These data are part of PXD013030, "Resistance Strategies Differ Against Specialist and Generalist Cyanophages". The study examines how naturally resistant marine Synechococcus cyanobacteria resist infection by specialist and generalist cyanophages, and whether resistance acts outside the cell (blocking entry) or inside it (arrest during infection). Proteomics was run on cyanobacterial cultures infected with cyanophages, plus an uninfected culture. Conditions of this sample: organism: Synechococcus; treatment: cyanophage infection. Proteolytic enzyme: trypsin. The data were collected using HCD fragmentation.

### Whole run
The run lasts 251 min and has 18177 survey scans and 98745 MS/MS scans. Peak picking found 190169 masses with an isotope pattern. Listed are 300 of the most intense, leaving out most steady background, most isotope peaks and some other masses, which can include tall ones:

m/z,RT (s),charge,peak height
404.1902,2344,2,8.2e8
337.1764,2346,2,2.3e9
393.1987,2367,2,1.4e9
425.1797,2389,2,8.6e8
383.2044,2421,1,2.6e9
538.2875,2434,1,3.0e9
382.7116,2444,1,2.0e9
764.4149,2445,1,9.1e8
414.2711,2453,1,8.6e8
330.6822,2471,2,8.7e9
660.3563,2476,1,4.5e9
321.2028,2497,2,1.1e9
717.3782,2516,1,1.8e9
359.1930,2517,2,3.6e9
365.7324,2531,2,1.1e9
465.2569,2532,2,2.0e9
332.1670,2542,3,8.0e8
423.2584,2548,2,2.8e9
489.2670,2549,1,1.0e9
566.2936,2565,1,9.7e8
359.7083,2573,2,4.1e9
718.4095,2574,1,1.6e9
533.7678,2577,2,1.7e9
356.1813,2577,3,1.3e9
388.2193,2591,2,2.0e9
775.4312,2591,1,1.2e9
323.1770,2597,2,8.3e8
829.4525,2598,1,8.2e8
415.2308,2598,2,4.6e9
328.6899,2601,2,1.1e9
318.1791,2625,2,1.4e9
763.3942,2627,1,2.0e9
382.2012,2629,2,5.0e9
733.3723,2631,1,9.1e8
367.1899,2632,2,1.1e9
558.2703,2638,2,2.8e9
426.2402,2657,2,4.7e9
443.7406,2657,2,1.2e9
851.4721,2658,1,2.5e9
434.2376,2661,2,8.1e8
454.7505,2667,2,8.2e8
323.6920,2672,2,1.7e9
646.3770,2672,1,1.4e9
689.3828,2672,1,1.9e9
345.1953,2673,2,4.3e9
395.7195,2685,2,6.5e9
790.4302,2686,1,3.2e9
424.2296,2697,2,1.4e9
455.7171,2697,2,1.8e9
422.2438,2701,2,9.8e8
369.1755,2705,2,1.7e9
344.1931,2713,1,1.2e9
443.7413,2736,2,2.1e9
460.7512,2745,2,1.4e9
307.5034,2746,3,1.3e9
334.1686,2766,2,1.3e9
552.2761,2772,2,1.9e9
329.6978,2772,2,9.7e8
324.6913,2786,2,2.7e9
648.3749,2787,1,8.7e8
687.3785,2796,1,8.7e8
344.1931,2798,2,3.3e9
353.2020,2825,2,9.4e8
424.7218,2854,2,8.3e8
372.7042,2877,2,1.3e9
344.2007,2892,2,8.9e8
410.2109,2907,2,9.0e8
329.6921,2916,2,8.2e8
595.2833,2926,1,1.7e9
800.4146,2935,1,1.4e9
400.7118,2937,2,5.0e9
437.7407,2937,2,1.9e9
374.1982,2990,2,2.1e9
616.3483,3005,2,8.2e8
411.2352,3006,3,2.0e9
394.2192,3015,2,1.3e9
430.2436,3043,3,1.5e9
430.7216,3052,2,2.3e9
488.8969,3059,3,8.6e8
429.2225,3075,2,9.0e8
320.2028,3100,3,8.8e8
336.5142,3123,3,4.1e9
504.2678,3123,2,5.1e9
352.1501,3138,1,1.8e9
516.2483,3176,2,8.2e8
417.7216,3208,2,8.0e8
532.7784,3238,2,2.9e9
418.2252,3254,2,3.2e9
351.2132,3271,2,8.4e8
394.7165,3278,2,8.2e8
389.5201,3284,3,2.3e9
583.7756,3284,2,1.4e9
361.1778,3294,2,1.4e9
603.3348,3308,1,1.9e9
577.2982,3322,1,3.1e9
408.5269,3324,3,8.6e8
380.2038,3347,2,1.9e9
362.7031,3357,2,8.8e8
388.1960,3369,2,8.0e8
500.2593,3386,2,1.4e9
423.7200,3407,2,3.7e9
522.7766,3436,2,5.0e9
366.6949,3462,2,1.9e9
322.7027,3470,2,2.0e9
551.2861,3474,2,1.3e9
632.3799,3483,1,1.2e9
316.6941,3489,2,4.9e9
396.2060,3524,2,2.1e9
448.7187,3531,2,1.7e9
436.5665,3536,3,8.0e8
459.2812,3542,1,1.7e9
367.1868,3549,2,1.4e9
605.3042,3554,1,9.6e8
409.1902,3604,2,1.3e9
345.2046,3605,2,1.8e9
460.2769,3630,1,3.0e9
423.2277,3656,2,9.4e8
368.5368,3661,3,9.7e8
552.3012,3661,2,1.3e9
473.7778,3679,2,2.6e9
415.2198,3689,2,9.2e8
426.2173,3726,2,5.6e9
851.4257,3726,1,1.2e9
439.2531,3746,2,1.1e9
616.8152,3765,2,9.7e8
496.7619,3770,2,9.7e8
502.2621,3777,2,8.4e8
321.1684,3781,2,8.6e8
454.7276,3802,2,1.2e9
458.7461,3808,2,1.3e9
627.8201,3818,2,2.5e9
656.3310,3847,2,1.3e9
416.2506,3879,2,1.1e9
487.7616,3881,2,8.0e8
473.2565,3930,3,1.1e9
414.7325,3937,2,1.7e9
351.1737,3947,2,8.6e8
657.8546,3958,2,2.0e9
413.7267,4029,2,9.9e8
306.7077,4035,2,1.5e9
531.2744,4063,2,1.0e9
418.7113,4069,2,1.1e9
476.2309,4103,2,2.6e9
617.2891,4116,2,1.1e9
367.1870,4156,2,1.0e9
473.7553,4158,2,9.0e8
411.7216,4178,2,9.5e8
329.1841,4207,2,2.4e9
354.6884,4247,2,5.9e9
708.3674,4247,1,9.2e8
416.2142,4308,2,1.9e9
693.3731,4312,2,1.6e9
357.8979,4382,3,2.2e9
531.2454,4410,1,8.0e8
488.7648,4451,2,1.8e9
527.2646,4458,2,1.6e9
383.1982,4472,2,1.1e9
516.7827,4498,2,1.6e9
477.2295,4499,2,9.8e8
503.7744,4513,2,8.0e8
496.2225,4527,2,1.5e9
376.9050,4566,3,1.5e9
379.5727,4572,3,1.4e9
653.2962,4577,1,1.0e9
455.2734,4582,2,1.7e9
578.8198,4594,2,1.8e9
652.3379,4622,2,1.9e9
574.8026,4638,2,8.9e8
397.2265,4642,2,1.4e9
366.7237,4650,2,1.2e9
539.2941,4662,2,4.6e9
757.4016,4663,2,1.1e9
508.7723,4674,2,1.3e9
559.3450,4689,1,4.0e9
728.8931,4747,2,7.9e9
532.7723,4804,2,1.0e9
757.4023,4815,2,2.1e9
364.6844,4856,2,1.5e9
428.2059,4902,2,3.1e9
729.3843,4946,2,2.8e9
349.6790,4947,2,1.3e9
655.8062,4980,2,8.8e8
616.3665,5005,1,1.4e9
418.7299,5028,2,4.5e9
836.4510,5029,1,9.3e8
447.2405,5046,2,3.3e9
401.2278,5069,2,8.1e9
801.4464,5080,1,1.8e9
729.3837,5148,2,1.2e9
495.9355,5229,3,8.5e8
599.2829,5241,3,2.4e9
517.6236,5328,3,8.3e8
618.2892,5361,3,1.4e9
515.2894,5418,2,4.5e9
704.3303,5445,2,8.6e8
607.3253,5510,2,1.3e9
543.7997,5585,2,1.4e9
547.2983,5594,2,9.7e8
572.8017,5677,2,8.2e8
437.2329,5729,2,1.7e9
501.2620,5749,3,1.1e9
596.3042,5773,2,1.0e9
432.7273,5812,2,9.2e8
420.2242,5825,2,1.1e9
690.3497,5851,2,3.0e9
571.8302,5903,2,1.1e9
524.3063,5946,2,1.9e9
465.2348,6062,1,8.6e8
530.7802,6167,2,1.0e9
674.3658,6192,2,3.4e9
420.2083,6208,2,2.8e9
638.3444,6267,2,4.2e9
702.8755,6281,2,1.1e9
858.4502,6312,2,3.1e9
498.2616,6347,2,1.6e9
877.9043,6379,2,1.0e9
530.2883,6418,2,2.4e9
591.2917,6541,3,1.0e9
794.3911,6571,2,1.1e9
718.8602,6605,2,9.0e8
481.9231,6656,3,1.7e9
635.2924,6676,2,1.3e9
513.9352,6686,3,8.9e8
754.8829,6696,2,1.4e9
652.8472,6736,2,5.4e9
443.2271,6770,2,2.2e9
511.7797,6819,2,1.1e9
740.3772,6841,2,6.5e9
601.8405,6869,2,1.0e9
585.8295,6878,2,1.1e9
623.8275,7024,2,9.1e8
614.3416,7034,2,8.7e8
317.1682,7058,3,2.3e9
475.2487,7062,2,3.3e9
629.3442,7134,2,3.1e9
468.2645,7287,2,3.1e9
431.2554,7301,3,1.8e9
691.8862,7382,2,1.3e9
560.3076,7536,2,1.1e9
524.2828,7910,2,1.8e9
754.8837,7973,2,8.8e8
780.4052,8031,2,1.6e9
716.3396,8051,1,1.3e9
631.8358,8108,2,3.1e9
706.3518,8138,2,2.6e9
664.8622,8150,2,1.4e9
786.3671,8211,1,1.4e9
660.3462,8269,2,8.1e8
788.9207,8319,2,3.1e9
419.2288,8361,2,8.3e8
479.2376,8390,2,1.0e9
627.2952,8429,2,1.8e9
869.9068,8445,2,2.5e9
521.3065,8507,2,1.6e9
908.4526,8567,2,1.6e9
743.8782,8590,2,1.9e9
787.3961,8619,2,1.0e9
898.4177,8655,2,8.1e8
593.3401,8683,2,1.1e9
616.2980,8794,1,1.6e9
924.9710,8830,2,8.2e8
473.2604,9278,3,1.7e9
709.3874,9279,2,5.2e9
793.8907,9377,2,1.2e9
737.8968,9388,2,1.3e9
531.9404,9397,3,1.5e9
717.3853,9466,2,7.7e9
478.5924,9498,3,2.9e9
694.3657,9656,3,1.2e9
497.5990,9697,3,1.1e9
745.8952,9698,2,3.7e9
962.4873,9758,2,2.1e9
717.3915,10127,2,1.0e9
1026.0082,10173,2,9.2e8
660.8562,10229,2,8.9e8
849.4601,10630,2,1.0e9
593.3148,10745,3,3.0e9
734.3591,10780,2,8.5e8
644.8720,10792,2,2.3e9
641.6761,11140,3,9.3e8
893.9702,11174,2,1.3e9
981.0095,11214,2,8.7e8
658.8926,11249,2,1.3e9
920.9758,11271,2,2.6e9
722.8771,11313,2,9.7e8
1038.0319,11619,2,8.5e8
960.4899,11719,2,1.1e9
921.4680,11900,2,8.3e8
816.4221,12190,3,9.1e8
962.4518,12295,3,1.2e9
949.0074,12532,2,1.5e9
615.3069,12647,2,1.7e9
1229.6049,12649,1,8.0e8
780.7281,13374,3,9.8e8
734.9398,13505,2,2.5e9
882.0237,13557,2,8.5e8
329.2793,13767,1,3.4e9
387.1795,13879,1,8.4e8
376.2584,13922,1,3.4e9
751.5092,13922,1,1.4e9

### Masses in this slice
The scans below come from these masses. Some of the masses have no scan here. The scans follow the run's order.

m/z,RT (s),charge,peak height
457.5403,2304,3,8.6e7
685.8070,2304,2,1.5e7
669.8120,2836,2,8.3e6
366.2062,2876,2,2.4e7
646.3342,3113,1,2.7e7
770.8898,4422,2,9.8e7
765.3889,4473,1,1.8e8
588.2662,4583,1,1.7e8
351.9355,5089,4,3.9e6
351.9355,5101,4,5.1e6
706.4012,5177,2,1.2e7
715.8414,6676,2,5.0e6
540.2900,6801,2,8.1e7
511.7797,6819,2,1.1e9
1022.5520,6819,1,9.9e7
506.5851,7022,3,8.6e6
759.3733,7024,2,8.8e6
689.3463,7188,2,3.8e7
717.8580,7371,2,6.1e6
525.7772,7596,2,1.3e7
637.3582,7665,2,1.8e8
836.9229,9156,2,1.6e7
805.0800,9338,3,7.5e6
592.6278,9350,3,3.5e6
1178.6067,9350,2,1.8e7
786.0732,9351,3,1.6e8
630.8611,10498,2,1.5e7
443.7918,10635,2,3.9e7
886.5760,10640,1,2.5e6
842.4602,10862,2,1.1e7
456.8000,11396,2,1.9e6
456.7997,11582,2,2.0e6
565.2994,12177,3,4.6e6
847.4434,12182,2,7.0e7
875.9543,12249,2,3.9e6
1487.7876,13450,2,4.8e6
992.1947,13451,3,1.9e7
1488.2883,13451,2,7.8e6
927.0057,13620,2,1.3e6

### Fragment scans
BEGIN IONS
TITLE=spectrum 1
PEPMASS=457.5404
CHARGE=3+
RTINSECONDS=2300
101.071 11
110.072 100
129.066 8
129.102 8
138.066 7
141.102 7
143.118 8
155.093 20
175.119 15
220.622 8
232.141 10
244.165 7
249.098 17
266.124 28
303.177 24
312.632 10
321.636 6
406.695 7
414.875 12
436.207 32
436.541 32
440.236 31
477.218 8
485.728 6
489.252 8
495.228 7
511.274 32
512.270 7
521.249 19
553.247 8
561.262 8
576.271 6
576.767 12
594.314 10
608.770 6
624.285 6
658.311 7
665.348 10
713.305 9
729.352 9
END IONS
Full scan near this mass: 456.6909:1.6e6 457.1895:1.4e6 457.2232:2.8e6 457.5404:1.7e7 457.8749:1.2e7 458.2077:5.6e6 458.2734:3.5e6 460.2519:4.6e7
Proposed sequence: HQAGTM[Oxidation]AM[Oxidation]AHAGR (99%)
Interpreted peaks:
110.072  Imm-H
436.541  precursor-64^3 M+1
436.207  precursor-64^3
511.274  y_5
440.236  y_4
266.124  b_2
303.177  y_3
521.249  y_11-64^2
249.098  b_2-17
175.119  y_1
101.071  Imm-Q
665.348  y_7-64
594.314  y_6-64
232.141  y_2
312.632  b_6-18^2
729.352  y_7
713.305  b_7
220.622  y_4^2
553.247  y_11^2
477.218  b_5-18
129.066  int(AG)
658.311  y_6
495.228  b_5
608.770  y_12-17^2
321.636  b_6^2

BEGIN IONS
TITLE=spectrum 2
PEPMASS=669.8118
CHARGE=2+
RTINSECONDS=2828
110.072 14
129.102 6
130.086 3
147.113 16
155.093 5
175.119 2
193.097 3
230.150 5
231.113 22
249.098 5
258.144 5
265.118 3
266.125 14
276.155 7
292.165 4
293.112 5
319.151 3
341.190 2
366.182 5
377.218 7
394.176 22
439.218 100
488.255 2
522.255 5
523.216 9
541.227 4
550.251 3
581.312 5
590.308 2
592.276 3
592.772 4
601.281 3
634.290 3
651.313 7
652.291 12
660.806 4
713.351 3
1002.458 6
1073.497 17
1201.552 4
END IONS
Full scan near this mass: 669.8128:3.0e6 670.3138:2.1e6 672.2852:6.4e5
Proposed sequence: HQAGTMAMAHAGR (99%)
Interpreted peaks:
1073.497  y_11
110.072  Imm-H
266.125  b_2
1002.458  y_10
249.098  b_2-17
592.772  y_12-17^2
660.806  precursor-18^2
1201.552  y_12
592.276  y_12-18^2
601.281  y_12^2
319.151  b_3-18
713.351  y_7
175.119  y_1

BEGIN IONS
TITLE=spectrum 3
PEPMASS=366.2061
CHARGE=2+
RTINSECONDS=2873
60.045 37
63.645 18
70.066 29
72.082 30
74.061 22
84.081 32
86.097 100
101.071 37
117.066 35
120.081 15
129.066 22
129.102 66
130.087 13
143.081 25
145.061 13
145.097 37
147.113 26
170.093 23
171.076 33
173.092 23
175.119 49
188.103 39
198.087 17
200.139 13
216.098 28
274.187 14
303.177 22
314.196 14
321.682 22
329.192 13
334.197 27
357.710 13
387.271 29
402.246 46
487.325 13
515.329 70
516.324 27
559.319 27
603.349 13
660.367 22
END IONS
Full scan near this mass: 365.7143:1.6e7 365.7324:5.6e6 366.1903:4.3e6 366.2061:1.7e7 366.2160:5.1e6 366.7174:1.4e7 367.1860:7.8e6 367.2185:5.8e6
Proposed sequence: ATLAEAR (50%); ADSALVR (10%)
Interpreted peaks for the leading candidate:
86.097  Imm-L/I
175.119  y_1
145.097  a_2
559.319  y_5
173.092  b_2
660.367  y_6
321.682  y_6-18^2
74.061  Imm-T

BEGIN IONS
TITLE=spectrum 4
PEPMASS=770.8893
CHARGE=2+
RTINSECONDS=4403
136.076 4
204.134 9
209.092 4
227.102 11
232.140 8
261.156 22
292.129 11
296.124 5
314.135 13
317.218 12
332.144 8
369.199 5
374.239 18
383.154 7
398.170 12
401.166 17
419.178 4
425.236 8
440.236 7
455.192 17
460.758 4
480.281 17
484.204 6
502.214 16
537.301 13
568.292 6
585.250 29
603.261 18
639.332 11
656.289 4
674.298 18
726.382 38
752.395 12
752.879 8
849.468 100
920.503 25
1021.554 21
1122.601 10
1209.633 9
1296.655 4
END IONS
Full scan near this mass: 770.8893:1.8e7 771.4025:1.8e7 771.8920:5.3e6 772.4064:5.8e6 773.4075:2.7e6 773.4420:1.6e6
Proposed sequence: [Acetyl]-TTSSTTAPIAQAHGR (99%)
Interpreted peaks:
849.468  y_8
920.503  y_9
1021.554  y_10
674.298  b_7-18
603.261  b_6-18
401.166  b_4-18
502.214  b_5-18
314.135  b_3-18
639.332  y_6
227.102  b_2-18
1122.601  y_11
1209.633  y_12
425.236  y_8^2
332.144  b_3
232.140  y_2
440.236  y_4
568.292  y_5
369.199  y_3
419.178  b_4
460.758  y_9^2
1296.655  y_13

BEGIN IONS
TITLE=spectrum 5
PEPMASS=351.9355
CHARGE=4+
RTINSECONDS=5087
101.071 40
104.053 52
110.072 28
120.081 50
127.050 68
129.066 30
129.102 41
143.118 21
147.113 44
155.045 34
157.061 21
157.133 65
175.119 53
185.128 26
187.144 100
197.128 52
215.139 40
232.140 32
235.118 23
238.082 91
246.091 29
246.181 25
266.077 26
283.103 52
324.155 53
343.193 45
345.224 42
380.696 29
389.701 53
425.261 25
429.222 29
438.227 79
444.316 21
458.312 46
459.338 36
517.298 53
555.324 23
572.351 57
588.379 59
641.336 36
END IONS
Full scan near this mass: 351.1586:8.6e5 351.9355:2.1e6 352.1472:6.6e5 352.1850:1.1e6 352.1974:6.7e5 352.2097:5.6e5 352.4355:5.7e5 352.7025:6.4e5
Proposed sequence: TLSDLPHTDHIR (99%)
Interpreted peaks:
187.144  a_2
438.227  y_7^2
175.119  y_1
389.701  y_6^2
197.128  b_2-18
215.139  b_2
641.336  y_5
429.222  y_7-18^2
380.696  y_6-18^2
110.072  Imm-H
425.261  y_3

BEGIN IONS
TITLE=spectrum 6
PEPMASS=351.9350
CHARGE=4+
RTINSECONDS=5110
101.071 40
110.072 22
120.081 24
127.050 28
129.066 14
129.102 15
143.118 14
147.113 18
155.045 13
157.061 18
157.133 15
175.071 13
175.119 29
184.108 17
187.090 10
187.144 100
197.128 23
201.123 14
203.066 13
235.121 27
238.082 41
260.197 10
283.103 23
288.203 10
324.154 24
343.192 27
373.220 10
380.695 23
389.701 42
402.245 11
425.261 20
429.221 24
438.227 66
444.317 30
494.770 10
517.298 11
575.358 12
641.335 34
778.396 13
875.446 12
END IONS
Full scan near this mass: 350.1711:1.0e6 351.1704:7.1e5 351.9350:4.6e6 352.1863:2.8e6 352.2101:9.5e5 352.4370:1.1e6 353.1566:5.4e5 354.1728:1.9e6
Same precursor as scan 5 and at about the same time. Recurring here: that scan's y_1, y_3, y_5, y_6^2 and y_7^2.
Proposed sequence: TLSDLPHTDHIR (99%)
Interpreted peaks:
187.144  a_2
438.227  y_7^2
389.701  y_6^2
641.335  y_5
175.119  y_1
235.121  int(PH)
429.221  y_7-18^2
380.695  y_6-18^2
197.128  b_2-18
110.072  Imm-H
425.261  y_3
201.123  int(LS)
203.066  int(SD)
175.071  int(SD-28)
778.396  y_6
875.446  y_7
288.203  y_2
494.770  y_8^2

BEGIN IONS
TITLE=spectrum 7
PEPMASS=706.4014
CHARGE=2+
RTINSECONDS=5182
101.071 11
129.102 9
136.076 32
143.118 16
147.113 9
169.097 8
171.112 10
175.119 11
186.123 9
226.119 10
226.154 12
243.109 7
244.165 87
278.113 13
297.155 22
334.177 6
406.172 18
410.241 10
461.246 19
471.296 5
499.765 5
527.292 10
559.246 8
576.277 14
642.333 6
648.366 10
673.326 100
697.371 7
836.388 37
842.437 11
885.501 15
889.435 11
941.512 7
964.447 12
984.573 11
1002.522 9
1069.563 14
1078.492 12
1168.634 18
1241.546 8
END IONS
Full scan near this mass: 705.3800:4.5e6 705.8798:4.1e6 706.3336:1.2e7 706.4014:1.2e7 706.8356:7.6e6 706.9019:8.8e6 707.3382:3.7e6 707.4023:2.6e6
Proposed sequence: GGQK[Carbamidomethyl]VDTVVGAVPK (85%)
Interpreted peaks:
244.165  y_2
1168.634  b_12
885.501  y_9
1069.563  b_11
226.154  y_2-18
842.437  b_8
101.071  Imm-Q
984.573  y_10
527.292  b_5
147.113  y_1
129.102  y_1-18
941.512  b_9
243.109  b_3
471.296  y_5
499.765  b_10^2

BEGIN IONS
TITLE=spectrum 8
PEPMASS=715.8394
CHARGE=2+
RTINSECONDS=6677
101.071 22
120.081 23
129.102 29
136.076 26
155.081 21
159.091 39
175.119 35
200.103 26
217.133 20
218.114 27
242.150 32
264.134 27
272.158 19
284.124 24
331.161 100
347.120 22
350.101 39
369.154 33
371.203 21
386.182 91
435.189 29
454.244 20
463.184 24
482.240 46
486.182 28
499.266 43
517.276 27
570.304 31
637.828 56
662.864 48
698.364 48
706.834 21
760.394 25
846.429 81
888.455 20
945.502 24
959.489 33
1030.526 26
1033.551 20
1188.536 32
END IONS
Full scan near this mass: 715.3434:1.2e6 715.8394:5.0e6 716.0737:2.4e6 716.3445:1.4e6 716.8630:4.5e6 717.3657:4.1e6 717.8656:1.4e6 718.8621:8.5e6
Proposed sequence: PGESDVGSGLELDR (75%)
Interpreted peaks:
846.429  y_8
175.119  y_1
486.182  b_5
284.124  b_3
945.502  y_9
706.834  precursor-18^2
155.081  b_2

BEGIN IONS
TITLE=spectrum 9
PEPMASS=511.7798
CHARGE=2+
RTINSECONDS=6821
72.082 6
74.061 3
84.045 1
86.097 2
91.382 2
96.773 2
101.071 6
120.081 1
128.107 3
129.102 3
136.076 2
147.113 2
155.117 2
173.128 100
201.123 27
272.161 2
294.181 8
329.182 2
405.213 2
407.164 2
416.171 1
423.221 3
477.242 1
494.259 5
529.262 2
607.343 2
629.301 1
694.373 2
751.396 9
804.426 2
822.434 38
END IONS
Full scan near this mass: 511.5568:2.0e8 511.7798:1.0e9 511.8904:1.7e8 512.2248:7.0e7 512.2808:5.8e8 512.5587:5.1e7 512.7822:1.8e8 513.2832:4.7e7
Proposed sequence: TVAGSIAEFK (99%)
Interpreted peaks:
173.128  a_2
822.434  y_8
201.123  b_2
751.396  y_7
294.181  y_2
72.082  Imm-V
494.259  y_4
74.061  a_1
129.102  y_1-18
423.221  y_3
86.097  Imm-L/I
272.161  b_3
607.343  y_5
405.213  y_3-18
694.373  y_6
804.426  y_8-18
329.182  b_4
147.113  y_1
84.045  Imm-E-18
120.081  Imm-F

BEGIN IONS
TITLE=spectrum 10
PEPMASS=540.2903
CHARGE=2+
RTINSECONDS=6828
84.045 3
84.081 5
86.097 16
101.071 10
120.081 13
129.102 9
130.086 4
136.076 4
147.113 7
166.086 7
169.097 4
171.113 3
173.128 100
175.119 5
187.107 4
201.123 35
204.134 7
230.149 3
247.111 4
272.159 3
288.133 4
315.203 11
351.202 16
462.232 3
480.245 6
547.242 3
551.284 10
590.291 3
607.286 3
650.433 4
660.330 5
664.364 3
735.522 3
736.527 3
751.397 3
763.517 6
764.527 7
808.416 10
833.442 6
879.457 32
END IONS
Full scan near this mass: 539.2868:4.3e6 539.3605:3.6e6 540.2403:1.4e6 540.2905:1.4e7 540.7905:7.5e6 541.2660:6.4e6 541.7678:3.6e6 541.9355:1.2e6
Proposed sequence: TVAGSIAEFK[Carbamidomethyl] (25%); TVAGSIAE[Carbamidomethyl]FK (15%)
Interpreted peaks for the leading candidate:
173.128  a_2
201.123  b_2
879.457  y_8
86.097  Imm-L/I
351.202  y_2
120.081  Imm-F
551.284  y_4
808.416  y_7
204.134  y_1
480.245  y_3
187.107  y_1-17
462.232  y_3-18
272.159  b_3
751.397  y_6
84.045  Imm-E-18
664.364  y_5
171.113  int(VA)

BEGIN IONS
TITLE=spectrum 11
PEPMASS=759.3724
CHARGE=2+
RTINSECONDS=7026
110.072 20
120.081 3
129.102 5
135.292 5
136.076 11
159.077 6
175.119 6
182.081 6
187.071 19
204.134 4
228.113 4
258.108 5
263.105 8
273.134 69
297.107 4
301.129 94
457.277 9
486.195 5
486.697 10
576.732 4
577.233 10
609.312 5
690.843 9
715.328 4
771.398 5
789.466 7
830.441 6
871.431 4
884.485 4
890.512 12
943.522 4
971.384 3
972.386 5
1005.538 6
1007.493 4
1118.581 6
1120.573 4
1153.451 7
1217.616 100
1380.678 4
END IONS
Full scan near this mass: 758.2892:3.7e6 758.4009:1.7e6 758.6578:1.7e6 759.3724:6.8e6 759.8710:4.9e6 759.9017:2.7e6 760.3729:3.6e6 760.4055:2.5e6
Proposed sequence: HYPDDTPVAIAYR (99%)
Interpreted peaks:
1217.616  y_11
301.129  b_2
273.134  a_2
110.072  Imm-H
890.512  y_8
136.076  Imm-Y
690.843  y_12^2
789.466  y_7
1005.538  y_9
175.119  y_1
609.312  y_11^2
1380.678  y_12
1120.573  y_10

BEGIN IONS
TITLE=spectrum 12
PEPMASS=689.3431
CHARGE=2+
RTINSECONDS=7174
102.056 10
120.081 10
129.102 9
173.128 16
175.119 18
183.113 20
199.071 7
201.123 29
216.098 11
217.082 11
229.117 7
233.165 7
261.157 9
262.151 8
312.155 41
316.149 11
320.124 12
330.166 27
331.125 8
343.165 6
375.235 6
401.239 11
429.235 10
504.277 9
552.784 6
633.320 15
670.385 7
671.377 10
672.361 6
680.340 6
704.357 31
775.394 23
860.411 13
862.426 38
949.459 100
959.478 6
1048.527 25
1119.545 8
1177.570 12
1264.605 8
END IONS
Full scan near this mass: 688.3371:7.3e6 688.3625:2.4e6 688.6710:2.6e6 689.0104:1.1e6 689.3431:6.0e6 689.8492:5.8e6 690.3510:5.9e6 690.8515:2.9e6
Proposed sequence: LSEVSSAAEELSR (90%)
Interpreted peaks:
949.459  y_9
312.155  b_3-18
862.426  y_8
704.357  y_6
201.123  b_2
330.166  b_3
1048.527  y_10
775.394  y_7
183.113  b_2-18
175.119  y_1
173.128  a_2
633.320  y_5
1177.570  y_11
401.239  a_4
316.149  int(SEV)
217.082  int(SE)
429.235  b_4
102.056  Imm-E
504.277  y_4
1264.605  y_12
262.151  y_2
199.071  int(SE-18)
229.117  int(EV)
680.340  precursor-18^2
375.235  y_3

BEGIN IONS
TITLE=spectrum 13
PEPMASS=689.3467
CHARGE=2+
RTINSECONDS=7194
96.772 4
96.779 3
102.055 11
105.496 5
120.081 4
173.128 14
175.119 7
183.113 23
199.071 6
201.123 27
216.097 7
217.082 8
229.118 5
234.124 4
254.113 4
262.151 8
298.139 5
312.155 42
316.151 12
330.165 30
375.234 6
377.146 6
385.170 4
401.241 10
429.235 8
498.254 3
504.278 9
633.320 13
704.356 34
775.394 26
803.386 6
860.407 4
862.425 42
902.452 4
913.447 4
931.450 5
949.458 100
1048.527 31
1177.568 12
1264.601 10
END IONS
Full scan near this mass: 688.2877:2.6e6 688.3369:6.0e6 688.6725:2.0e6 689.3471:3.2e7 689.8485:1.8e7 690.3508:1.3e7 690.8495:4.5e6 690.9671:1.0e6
Same precursor as scan 12 and at about the same time. The peaks in common include scan 12's y_5, y_6, y_7, y_8, y_9, y_10, y_11 and y_12.
Proposed sequence: LSEVSSAAEELSR (99%)
Interpreted peaks:
949.458  y_9
312.155  b_3-18
862.425  y_8
704.356  y_6
1048.527  y_10
330.165  b_3
201.123  b_2
775.394  y_7
183.113  b_2-18
173.128  a_2
633.320  y_5
316.151  int(SEV)
1177.568  y_11
102.055  Imm-E
401.241  a_4
1264.601  y_12
504.278  y_4
429.235  b_4
262.151  y_2
217.082  int(SE)
175.119  y_1
199.071  int(SE-18)
375.234  y_3
229.118  int(EV)
298.139  int(SEV-18)
931.450  y_9-18
498.254  b_5-18

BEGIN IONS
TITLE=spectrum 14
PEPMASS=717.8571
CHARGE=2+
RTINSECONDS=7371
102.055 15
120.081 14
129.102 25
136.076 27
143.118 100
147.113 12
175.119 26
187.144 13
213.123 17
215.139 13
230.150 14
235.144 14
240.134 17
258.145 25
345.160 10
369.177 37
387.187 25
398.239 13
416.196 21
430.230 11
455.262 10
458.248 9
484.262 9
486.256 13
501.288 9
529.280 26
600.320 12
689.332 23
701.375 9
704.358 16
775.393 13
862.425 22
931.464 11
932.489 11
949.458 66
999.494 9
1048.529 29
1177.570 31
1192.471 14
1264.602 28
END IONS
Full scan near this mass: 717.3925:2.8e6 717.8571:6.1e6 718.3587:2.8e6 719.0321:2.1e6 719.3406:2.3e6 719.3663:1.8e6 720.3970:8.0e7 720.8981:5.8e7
Compared with scan 13, the neutral mass is about 57.02 Da heavier. Recurring here: scan 13's y_1, y_6, y_7, y_8, y_9, y_10, y_11 and y_12. Moved by the same mass: that scan's b_2 to 258.145, b_3 to 387.187, b_4 to 486.256.
Proposed sequence: [Carbamidomethyl]-LSEVSSAAEELSR (85%)
Interpreted peaks:
143.118  a_1
949.458  y_9
369.177  b_3-18
1177.570  y_11
1048.529  y_10
1264.602  y_12
175.119  y_1
387.187  b_3
258.145  b_2
862.425  y_8
240.134  b_2-18
704.358  y_6
102.055  Imm-E
230.150  a_2
775.393  y_7
486.256  b_4

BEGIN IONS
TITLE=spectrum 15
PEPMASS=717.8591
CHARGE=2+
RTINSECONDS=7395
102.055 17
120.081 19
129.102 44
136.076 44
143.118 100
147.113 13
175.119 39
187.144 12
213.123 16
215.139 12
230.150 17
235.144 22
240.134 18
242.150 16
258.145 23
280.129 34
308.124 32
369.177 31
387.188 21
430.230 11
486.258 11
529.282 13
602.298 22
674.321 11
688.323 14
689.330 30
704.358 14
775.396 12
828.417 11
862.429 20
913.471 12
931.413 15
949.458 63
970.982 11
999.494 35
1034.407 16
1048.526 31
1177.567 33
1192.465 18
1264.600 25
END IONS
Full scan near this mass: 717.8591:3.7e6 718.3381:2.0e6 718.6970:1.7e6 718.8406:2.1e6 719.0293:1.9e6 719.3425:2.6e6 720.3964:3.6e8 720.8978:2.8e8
Same precursor as scan 14 and at about the same time. The peaks in common include that scan's y_1, y_6, y_7, y_8, y_9, y_10, y_11 and y_12.
Proposed sequence: [Carbamidomethyl]-LSEVSSAAEELSR (80%)
Interpreted peaks:
143.118  a_1
949.458  y_9
175.119  y_1
1177.567  y_11
369.177  b_3-18
1048.526  y_10
1264.600  y_12
258.145  b_2
387.188  b_3
862.429  y_8
240.134  b_2-18
230.150  a_2
102.055  Imm-E
704.358  y_6
775.396  y_7
486.258  b_4

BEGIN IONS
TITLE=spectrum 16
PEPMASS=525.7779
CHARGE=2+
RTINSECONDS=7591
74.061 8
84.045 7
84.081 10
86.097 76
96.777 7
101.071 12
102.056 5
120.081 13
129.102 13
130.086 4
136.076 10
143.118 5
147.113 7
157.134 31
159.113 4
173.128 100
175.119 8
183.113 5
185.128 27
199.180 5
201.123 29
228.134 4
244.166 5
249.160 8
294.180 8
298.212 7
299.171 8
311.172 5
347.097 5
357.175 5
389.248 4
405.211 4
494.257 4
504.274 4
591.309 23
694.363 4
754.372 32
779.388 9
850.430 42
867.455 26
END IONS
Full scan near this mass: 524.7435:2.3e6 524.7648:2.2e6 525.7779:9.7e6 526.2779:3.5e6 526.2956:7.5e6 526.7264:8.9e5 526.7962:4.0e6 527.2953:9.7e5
Compared with scan 9, the neutral mass is about 28.00 Da heavier. Recurring here: scan 9's b_2, y_1, y_2 and y_4. Shifted by that mass: scan 9's y_7 to 779.388, y_8 to 850.430.
Proposed sequence: TVAGS[Formyl]IAEFK (75%)
Interpreted peaks:
173.128  a_2
86.097  Imm-L/I
850.430  y_8
157.134  int(IA-28)
201.123  b_2
185.128  int(IA)
120.081  Imm-F
129.102  y_1-18
84.081  Imm-K-17
779.388  y_7
74.061  a_1
294.180  y_2
84.045  Imm-E-18
147.113  y_1
311.172  b_4-18
244.166  a_3
183.113  b_2-18
102.056  Imm-E
357.175  int(AGS[Formyl]I)
494.257  y_4
228.134  int(VAG)
405.211  y_3-18
130.086  y_1-17

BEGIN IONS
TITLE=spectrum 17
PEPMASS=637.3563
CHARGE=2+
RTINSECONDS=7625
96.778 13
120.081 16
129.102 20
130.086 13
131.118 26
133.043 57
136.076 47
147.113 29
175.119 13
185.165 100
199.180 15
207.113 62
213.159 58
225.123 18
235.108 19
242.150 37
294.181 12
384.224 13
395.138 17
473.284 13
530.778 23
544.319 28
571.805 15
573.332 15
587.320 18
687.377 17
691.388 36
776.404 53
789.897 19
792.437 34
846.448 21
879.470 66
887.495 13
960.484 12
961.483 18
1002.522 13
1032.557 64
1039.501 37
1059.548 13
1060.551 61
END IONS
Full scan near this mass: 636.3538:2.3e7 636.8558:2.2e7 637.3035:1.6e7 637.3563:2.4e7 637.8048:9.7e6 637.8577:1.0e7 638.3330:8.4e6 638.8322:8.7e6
Proposed sequence: IQSQDIELSIK (60%); VIGGGLPVGAYGGR with an M+1 precursor (10%)
Interpreted peaks for the leading candidate:
1032.557  y_9
242.150  b_2
147.113  y_1
129.102  y_1-18
225.123  b_2-17
571.805  y_10-18^2
130.086  y_1-17
Another precursor seems to contribute: AYC[Carbamidomethyl]STFANLAR (2+, m/z 637.30): y_1 175.119, b_2 235.108, b_3 395.138, y_4 473.284, y_5 544.319, y_6 691.388, y_7 792.437, y_8 879.470, y_9 1039.501

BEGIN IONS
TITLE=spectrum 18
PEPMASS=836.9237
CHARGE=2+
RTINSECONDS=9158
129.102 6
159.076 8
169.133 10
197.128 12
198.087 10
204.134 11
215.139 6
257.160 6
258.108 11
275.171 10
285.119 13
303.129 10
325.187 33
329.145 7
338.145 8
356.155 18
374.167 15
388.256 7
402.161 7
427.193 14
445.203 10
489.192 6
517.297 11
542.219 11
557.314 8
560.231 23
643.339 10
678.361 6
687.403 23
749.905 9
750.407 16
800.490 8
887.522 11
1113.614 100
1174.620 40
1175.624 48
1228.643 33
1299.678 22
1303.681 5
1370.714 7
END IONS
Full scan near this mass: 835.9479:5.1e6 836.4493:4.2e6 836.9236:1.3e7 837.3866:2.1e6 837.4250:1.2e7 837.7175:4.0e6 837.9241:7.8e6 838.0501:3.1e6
Proposed sequence: ASGSAADPESIGIELAGK (99%)
Interpreted peaks:
1113.614  y_11
1228.643  y_12
687.403  y_7
560.231  b_7
1299.678  y_13
356.155  b_5-18
374.167  b_5
427.193  b_6-18
285.119  b_4-18
517.297  y_5
204.134  y_2
542.219  b_7-18
887.522  y_9
258.108  int(AAD)
275.171  y_3
198.087  b_3-18
303.129  b_4
445.203  b_6
557.314  y_11^2
159.076  b_2
800.490  y_8
388.256  y_4
1370.714  y_14
129.102  y_1-18
257.160  y_3-18

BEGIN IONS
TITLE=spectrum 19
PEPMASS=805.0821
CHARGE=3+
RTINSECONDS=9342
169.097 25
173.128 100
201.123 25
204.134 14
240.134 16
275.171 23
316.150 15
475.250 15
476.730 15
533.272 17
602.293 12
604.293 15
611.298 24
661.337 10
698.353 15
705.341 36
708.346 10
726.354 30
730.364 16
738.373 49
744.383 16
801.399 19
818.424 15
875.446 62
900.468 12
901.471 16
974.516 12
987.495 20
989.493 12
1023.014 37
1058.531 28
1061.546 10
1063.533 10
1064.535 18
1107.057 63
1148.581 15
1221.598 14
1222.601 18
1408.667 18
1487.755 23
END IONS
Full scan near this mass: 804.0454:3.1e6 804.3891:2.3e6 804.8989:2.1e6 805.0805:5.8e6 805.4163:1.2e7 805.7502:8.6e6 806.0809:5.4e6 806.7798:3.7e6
Proposed sequence: no peptide assigned

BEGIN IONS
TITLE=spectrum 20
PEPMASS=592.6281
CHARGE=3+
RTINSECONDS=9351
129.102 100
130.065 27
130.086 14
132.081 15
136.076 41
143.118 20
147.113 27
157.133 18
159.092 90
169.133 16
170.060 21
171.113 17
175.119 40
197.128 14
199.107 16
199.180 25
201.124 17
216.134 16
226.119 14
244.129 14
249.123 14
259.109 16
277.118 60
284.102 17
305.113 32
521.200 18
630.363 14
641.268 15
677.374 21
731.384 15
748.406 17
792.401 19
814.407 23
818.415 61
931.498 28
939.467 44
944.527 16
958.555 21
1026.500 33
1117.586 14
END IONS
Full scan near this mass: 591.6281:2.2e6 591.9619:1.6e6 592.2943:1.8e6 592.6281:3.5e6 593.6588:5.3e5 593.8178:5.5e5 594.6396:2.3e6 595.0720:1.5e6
Proposed sequence: WNTGGAAWISNSHVFK with an M+1 precursor (90%)
Interpreted peaks:
129.102  y_1-18
159.092  Imm-W
818.415  y_7
931.498  y_8
147.113  y_1
284.102  b_2-17
641.268  b_7-17
731.384  y_6
130.086  y_1-17
197.128  y_3^2
1117.586  y_9

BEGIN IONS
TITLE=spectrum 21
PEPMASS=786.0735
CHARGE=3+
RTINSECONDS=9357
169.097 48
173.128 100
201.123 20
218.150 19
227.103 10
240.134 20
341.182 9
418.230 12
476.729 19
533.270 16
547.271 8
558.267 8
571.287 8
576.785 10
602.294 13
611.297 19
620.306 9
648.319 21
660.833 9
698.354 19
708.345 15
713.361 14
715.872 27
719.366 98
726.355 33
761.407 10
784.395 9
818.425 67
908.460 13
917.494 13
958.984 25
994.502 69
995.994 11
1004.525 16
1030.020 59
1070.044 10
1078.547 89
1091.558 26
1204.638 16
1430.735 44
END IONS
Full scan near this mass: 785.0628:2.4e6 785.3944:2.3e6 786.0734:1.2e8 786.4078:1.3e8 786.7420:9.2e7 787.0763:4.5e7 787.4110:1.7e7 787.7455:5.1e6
Proposed sequence: SIPAATFTHPEISSVGLTEAEAK (99%)
Interpreted peaks:
173.128  a_2
719.366  y_21^3
1078.547  y_21^2
994.502  y_19^2
818.425  y_8
1030.020  y_20^2
169.097  int(PA)
1430.735  y_14
715.872  y_14^2
1091.558  y_11
958.984  y_18^2
648.319  y_6
240.134  int(PAA)
201.123  b_2
218.150  y_2
1004.525  y_10
1204.638  y_12
908.460  y_17^2
917.494  y_9
418.230  y_4
761.407  y_7
576.785  b_11^2
227.103  int(PE)
341.182  int(PAAT)
784.395  y_15^2
547.271  y_5

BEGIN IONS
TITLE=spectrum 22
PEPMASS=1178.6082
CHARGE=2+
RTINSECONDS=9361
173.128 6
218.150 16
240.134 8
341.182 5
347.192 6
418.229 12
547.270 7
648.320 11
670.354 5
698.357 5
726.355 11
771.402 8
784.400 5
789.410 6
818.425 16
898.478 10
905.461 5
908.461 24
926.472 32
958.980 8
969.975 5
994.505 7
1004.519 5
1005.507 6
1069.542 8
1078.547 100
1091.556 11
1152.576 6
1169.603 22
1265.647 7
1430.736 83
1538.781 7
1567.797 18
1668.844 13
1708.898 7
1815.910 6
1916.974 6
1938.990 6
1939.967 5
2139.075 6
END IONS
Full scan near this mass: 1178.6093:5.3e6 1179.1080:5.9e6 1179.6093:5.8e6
The same neutral mass as scan 21, in a different charge state and at about the same time. Recurring here: that scan's y_10, y_11, y_14, y_15^2, y_17^2, y_18^2, y_19^2 and y_21^2.
Proposed sequence: SIPAATFTHPEISSVGLTEAEAK (99%)
Interpreted peaks:
1078.547  y_21^2
1430.736  y_14
926.472  b_9
908.461  y_17^2
1169.603  precursor-18^2
1567.797  y_15
818.425  y_8
218.150  y_2
1668.844  y_16
418.229  y_4
648.320  y_6
1091.556  y_11
898.478  a_9
771.402  b_8-18
240.134  int(PAA)
958.980  y_18^2
1069.542  y_21-18^2
994.505  y_19^2
1708.898  b_17
1265.647  b_12
547.270  y_5
1538.781  b_15
1938.990  b_19
1916.974  y_18
347.192  y_3
173.128  a_2
789.410  b_8
1815.910  y_17
2139.075  b_21
1005.507  b_20^2
1152.576  b_11
341.182  int(PAAT)
670.354  b_7-18
905.461  b_18^2
1004.519  y_10
784.400  y_15^2

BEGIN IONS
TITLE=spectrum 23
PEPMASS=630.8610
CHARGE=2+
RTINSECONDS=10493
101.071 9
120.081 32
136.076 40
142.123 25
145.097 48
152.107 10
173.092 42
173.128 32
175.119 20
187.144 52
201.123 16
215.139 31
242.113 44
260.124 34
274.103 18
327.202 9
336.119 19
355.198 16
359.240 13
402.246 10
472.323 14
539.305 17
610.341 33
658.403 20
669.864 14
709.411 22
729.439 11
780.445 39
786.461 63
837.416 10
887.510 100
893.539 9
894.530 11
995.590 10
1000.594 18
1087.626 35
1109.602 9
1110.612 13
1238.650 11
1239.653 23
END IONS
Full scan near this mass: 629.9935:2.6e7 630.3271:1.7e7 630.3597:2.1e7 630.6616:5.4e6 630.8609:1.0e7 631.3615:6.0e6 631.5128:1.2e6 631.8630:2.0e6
Proposed sequence: TASITGAWIALR with an M+1 precursor (99%)
Interpreted peaks:
887.510  y_8
786.461  y_7
187.144  int(IT-28)
145.097  a_2
242.113  b_3-18
173.092  b_2
1087.626  y_10
260.124  b_3
173.128  int(SI-28)
215.139  int(IT)
658.403  y_5
175.119  y_1
1000.594  y_9
201.123  int(SI)
355.198  b_4-18
472.323  y_4
359.240  y_3
729.439  y_6

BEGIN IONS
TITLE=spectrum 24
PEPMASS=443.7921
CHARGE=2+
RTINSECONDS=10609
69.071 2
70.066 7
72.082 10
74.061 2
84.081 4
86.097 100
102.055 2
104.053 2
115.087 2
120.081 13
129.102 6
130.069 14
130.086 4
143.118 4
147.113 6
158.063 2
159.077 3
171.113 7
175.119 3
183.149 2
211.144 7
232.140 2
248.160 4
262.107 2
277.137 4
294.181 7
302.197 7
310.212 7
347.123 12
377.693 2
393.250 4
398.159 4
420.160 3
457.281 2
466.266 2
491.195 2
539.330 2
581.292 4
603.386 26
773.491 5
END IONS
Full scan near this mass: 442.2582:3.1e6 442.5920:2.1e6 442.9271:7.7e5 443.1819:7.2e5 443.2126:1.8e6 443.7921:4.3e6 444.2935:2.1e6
Proposed sequence: LGIPLVFK (99%)
Interpreted peaks:
86.097  Imm-L/I
603.386  y_5
120.081  Imm-F
72.082  Imm-V
294.181  y_2
171.113  b_2
211.144  int(IP)
310.212  int(PLV)
302.197  y_5^2
70.066  Imm-P
147.113  y_1
129.102  y_1-18
773.491  y_7
84.081  Imm-K-17
143.118  a_2
393.250  y_3
130.086  y_1-17
457.281  int(PLVF)
183.149  int(IP-28)

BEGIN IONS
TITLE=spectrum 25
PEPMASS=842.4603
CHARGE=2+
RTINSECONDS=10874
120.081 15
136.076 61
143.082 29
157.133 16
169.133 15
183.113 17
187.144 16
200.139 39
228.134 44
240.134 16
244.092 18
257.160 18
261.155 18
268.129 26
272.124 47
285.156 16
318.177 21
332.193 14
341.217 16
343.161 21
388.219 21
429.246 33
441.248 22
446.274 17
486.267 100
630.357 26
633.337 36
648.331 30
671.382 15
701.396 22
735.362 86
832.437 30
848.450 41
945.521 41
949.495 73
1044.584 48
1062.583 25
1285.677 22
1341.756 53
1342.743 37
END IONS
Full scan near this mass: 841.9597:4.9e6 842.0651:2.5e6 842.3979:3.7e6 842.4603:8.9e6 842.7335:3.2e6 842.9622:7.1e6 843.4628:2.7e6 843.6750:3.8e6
Proposed sequence: AAEAPTVVLMAGLQGAGK (98%)
Interpreted peaks:
1341.756  y_14
1044.584  y_11
272.124  b_3
945.521  y_10
832.437  y_9
143.082  b_2
630.357  y_7
701.396  y_8
343.161  b_4
257.160  y_3-18
671.382  y_14^2
332.193  y_4

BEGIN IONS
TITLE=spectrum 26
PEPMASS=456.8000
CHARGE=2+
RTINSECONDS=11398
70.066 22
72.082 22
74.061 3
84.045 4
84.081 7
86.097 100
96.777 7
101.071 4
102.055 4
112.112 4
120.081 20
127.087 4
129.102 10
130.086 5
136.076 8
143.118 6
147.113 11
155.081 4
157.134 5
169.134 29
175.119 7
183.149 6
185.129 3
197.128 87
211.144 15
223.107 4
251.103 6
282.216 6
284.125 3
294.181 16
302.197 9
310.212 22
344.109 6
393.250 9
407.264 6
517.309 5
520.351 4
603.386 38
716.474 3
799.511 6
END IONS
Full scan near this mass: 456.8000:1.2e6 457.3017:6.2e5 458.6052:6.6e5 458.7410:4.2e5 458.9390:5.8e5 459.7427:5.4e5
Relative to scan 24, the neutral mass is about 26.02 Da heavier. Recurring here: that scan's y_1, y_2, y_3, y_5 and y_5^2. Shifted by that mass: scan 24's b_2 to 197.128.
Proposed sequence: [Delta:H(2)C(2)]-LGIPLVFK (80%)
Interpreted peaks:
86.097  Imm-L/I
197.128  b_2
603.386  y_5
169.134  a_2
70.066  Imm-P
72.082  Imm-V
310.212  b_3
120.081  Imm-F
294.181  y_2
211.144  int(IP)
147.113  y_1
129.102  y_1-18
302.197  y_5^2
393.250  y_3
84.081  Imm-K-17
407.264  b_4
282.216  a_3
183.149  int(IP-28)
130.086  y_1-17
112.112  a_1
520.351  b_5
716.474  y_6

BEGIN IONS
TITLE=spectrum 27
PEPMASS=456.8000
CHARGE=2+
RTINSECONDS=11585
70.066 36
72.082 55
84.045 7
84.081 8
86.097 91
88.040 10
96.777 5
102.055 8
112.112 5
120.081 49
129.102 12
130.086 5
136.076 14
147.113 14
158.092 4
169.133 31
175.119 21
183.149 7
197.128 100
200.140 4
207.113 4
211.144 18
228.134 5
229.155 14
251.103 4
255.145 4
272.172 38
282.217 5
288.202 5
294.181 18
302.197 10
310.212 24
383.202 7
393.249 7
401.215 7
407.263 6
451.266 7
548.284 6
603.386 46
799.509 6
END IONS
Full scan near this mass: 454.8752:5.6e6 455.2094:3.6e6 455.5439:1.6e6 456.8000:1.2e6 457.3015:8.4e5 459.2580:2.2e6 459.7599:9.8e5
Relative to scan 24, this peptide measures about 26.02 Da heavier. Recurring here: scan 24's y_1, y_2, y_3, y_5 and y_5^2. Moved by the same mass: that scan's b_2 to 197.128.
Proposed sequence: [Delta:H(2)C(2)]-LGIPLVFK (75%)
Interpreted peaks:
197.128  b_2
86.097  Imm-L/I
72.082  Imm-V
120.081  Imm-F
603.386  y_5
70.066  Imm-P
169.133  a_2
310.212  b_3
211.144  int(IP)
294.181  y_2
147.113  y_1
129.102  y_1-18
302.197  y_5^2
84.081  Imm-K-17
183.149  int(IP-28)
393.249  y_3
407.263  b_4
112.112  a_1
282.217  a_3
130.086  y_1-17

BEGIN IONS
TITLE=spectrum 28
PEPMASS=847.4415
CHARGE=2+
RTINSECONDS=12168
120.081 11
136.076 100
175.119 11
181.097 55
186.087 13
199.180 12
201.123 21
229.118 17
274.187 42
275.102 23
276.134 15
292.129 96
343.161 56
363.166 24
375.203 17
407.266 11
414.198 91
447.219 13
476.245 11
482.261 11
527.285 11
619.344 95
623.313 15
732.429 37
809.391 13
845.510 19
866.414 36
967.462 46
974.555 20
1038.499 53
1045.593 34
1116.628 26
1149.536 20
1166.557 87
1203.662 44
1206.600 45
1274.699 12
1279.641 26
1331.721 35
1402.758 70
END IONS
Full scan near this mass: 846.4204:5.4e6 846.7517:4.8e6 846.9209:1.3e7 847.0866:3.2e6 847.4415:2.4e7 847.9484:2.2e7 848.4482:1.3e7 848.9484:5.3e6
Proposed sequence: YQAGASAAEILPDFLK (99%)
Interpreted peaks:
136.076  Imm-Y
292.129  b_2
619.344  y_5
1402.758  y_14
1203.662  y_11
732.429  y_6
1331.721  y_13
1045.593  y_9
1116.628  y_10
363.166  b_3
275.102  b_2-17
974.555  y_8
845.510  y_7
1274.699  y_12
407.266  y_3
120.081  Imm-F

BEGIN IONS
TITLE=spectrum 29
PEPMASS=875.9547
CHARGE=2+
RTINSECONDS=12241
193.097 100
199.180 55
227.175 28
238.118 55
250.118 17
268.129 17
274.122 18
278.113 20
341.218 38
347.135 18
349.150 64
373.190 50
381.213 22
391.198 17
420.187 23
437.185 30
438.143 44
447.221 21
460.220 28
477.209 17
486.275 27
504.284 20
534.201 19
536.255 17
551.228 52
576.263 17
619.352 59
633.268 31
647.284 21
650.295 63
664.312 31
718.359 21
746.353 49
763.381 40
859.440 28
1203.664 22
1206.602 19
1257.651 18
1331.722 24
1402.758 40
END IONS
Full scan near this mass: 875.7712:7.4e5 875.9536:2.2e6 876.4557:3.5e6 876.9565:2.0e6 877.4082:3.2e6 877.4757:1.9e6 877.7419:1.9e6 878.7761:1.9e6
Proposed sequence: [Carbamidomethyl]-YQAGASAAEILPDFLK (40%)
Interpreted peaks:
193.097  a_1
349.150  b_2
1402.758  y_14
1331.722  y_13
420.187  b_3
1203.664  y_11
504.284  y_4-18
477.209  b_4

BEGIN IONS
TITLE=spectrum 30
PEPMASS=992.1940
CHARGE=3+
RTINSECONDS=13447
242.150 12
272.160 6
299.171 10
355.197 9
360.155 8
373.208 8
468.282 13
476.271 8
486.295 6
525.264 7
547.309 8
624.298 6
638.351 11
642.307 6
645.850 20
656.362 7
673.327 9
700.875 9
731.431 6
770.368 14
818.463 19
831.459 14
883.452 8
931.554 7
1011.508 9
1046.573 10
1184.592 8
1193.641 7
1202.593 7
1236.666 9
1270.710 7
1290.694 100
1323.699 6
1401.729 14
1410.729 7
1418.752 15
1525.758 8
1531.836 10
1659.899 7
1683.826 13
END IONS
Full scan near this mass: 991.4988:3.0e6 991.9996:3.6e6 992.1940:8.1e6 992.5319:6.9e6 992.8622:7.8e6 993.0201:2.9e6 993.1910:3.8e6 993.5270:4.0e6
Proposed sequence: SLATLSTPDSQTIQIQPFDISALASIEK (99%)
Interpreted peaks:
1290.694  y_12
645.850  y_12^2
818.463  y_8
1418.752  y_13
1401.729  y_13-17
468.282  b_5-18
242.150  int(IQ)
1531.836  y_14
1046.573  y_10
355.197  b_4-18
700.875  y_13-18^2
476.271  y_4
373.208  b_4
360.155  int(PFD)
547.309  y_5
656.362  b_7-18
931.554  y_9
1659.899  y_15
1202.593  b_12
1193.641  y_11
731.431  y_7
272.160  b_3
642.307  int(PDSQTI)
486.295  b_5

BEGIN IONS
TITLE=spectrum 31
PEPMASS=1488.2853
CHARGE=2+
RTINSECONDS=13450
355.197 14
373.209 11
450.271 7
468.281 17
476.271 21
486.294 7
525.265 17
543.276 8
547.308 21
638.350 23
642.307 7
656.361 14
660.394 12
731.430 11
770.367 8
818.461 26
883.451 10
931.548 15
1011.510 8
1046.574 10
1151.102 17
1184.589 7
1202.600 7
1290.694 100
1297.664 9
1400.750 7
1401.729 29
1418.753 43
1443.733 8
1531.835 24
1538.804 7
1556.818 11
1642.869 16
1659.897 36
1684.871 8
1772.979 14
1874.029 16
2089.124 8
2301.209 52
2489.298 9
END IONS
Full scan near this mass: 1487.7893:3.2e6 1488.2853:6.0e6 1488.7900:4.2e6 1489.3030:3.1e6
Proposed sequence: SLATLSTPDSQTIQIQPFDISALASIEK with an M+1 precursor (99%)
Interpreted peaks:
1290.694  y_12
2301.209  y_21
1418.753  y_13
1659.897  y_15
1401.729  y_13-17
818.461  y_8
1531.835  y_14
547.308  y_5
476.271  y_4
1151.102  y_21^2
468.281  b_5-18
1642.869  y_15-17
1874.029  y_17
931.548  y_9
656.361  b_7-18
1772.979  y_16
355.197  b_4-18
660.394  y_6
373.209  b_4
1556.818  b_15
731.430  y_7
1046.574  y_10
2489.298  y_23
1297.664  b_13-18
1684.871  b_16
2089.124  y_19
1443.733  b_14
1202.600  b_12
486.294  b_5
1184.589  b_12-18
1400.750  y_13-18
1538.804  b_15-18
642.307  int(PDSQTI)

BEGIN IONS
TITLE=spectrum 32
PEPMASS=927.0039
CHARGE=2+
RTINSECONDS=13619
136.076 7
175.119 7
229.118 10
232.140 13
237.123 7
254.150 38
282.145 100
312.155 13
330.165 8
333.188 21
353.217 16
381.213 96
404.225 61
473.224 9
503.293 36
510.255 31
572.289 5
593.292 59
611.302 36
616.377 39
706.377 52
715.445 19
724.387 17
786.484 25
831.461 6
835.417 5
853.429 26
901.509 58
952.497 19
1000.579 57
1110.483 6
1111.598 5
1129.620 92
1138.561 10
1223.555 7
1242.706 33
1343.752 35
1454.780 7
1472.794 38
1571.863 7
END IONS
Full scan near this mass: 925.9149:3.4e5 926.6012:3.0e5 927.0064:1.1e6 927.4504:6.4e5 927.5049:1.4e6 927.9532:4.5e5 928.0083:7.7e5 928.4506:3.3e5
Proposed sequence: no reliable match

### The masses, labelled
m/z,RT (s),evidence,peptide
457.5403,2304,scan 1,HQAGTM[Oxidation]AM[Oxidation]AHAGR
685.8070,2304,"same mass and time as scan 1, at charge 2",HQAGTM[Oxidation]AM[Oxidation]AHAGR
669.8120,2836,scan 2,HQAGTMAMAHAGR
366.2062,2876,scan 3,ATLAEAR (uncertain)
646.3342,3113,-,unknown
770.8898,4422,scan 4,[Acetyl]-TTSSTTAPIAQAHGR
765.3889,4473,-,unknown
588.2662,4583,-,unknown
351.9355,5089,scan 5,TLSDLPHTDHIR
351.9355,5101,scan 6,TLSDLPHTDHIR
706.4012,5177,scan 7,GGQK[Carbamidomethyl]VDTVVGAVPK
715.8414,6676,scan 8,PGESDVGSGLELDR (uncertain)
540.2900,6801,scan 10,TVAGSIAEFK[Carbamidomethyl] (only a guess)
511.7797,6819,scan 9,TVAGSIAEFK
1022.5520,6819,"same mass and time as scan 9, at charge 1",TVAGSIAEFK
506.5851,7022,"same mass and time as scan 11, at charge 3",HYPDDTPVAIAYR
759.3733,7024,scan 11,HYPDDTPVAIAYR
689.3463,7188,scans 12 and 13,LSEVSSAAEELSR
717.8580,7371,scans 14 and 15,[Carbamidomethyl]-LSEVSSAAEELSR
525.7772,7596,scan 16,TVAGS[Formyl]IAEFK (uncertain)
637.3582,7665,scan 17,IQSQDIELSIK (uncertain)
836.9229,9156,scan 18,ASGSAADPESIGIELAGK
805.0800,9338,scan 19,unknown
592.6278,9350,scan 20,WNTGGAAWISNSHVFK with an M+1 precursor
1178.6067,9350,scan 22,SIPAATFTHPEISSVGLTEAEAK
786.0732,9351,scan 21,SIPAATFTHPEISSVGLTEAEAK
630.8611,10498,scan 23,TASITGAWIALR with an M+1 precursor
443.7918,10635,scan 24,LGIPLVFK
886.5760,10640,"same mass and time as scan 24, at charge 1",LGIPLVFK
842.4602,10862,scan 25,AAEAPTVVLMAGLQGAGK
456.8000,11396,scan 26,[Delta:H(2)C(2)]-LGIPLVFK (uncertain)
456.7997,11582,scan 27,[Delta:H(2)C(2)]-LGIPLVFK (uncertain)
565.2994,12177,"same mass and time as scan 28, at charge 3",YQAGASAAEILPDFLK
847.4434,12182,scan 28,YQAGASAAEILPDFLK
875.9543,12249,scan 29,[Carbamidomethyl]-YQAGASAAEILPDFLK (only a guess)
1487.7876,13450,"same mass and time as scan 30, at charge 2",SLATLSTPDSQTIQIQPFDISALASIEK
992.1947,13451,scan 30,SLATLSTPDSQTIQIQPFDISALASIEK
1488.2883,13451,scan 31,SLATLSTPDSQTIQIQPFDISALASIEK with an M+1 precursor
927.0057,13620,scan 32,unknown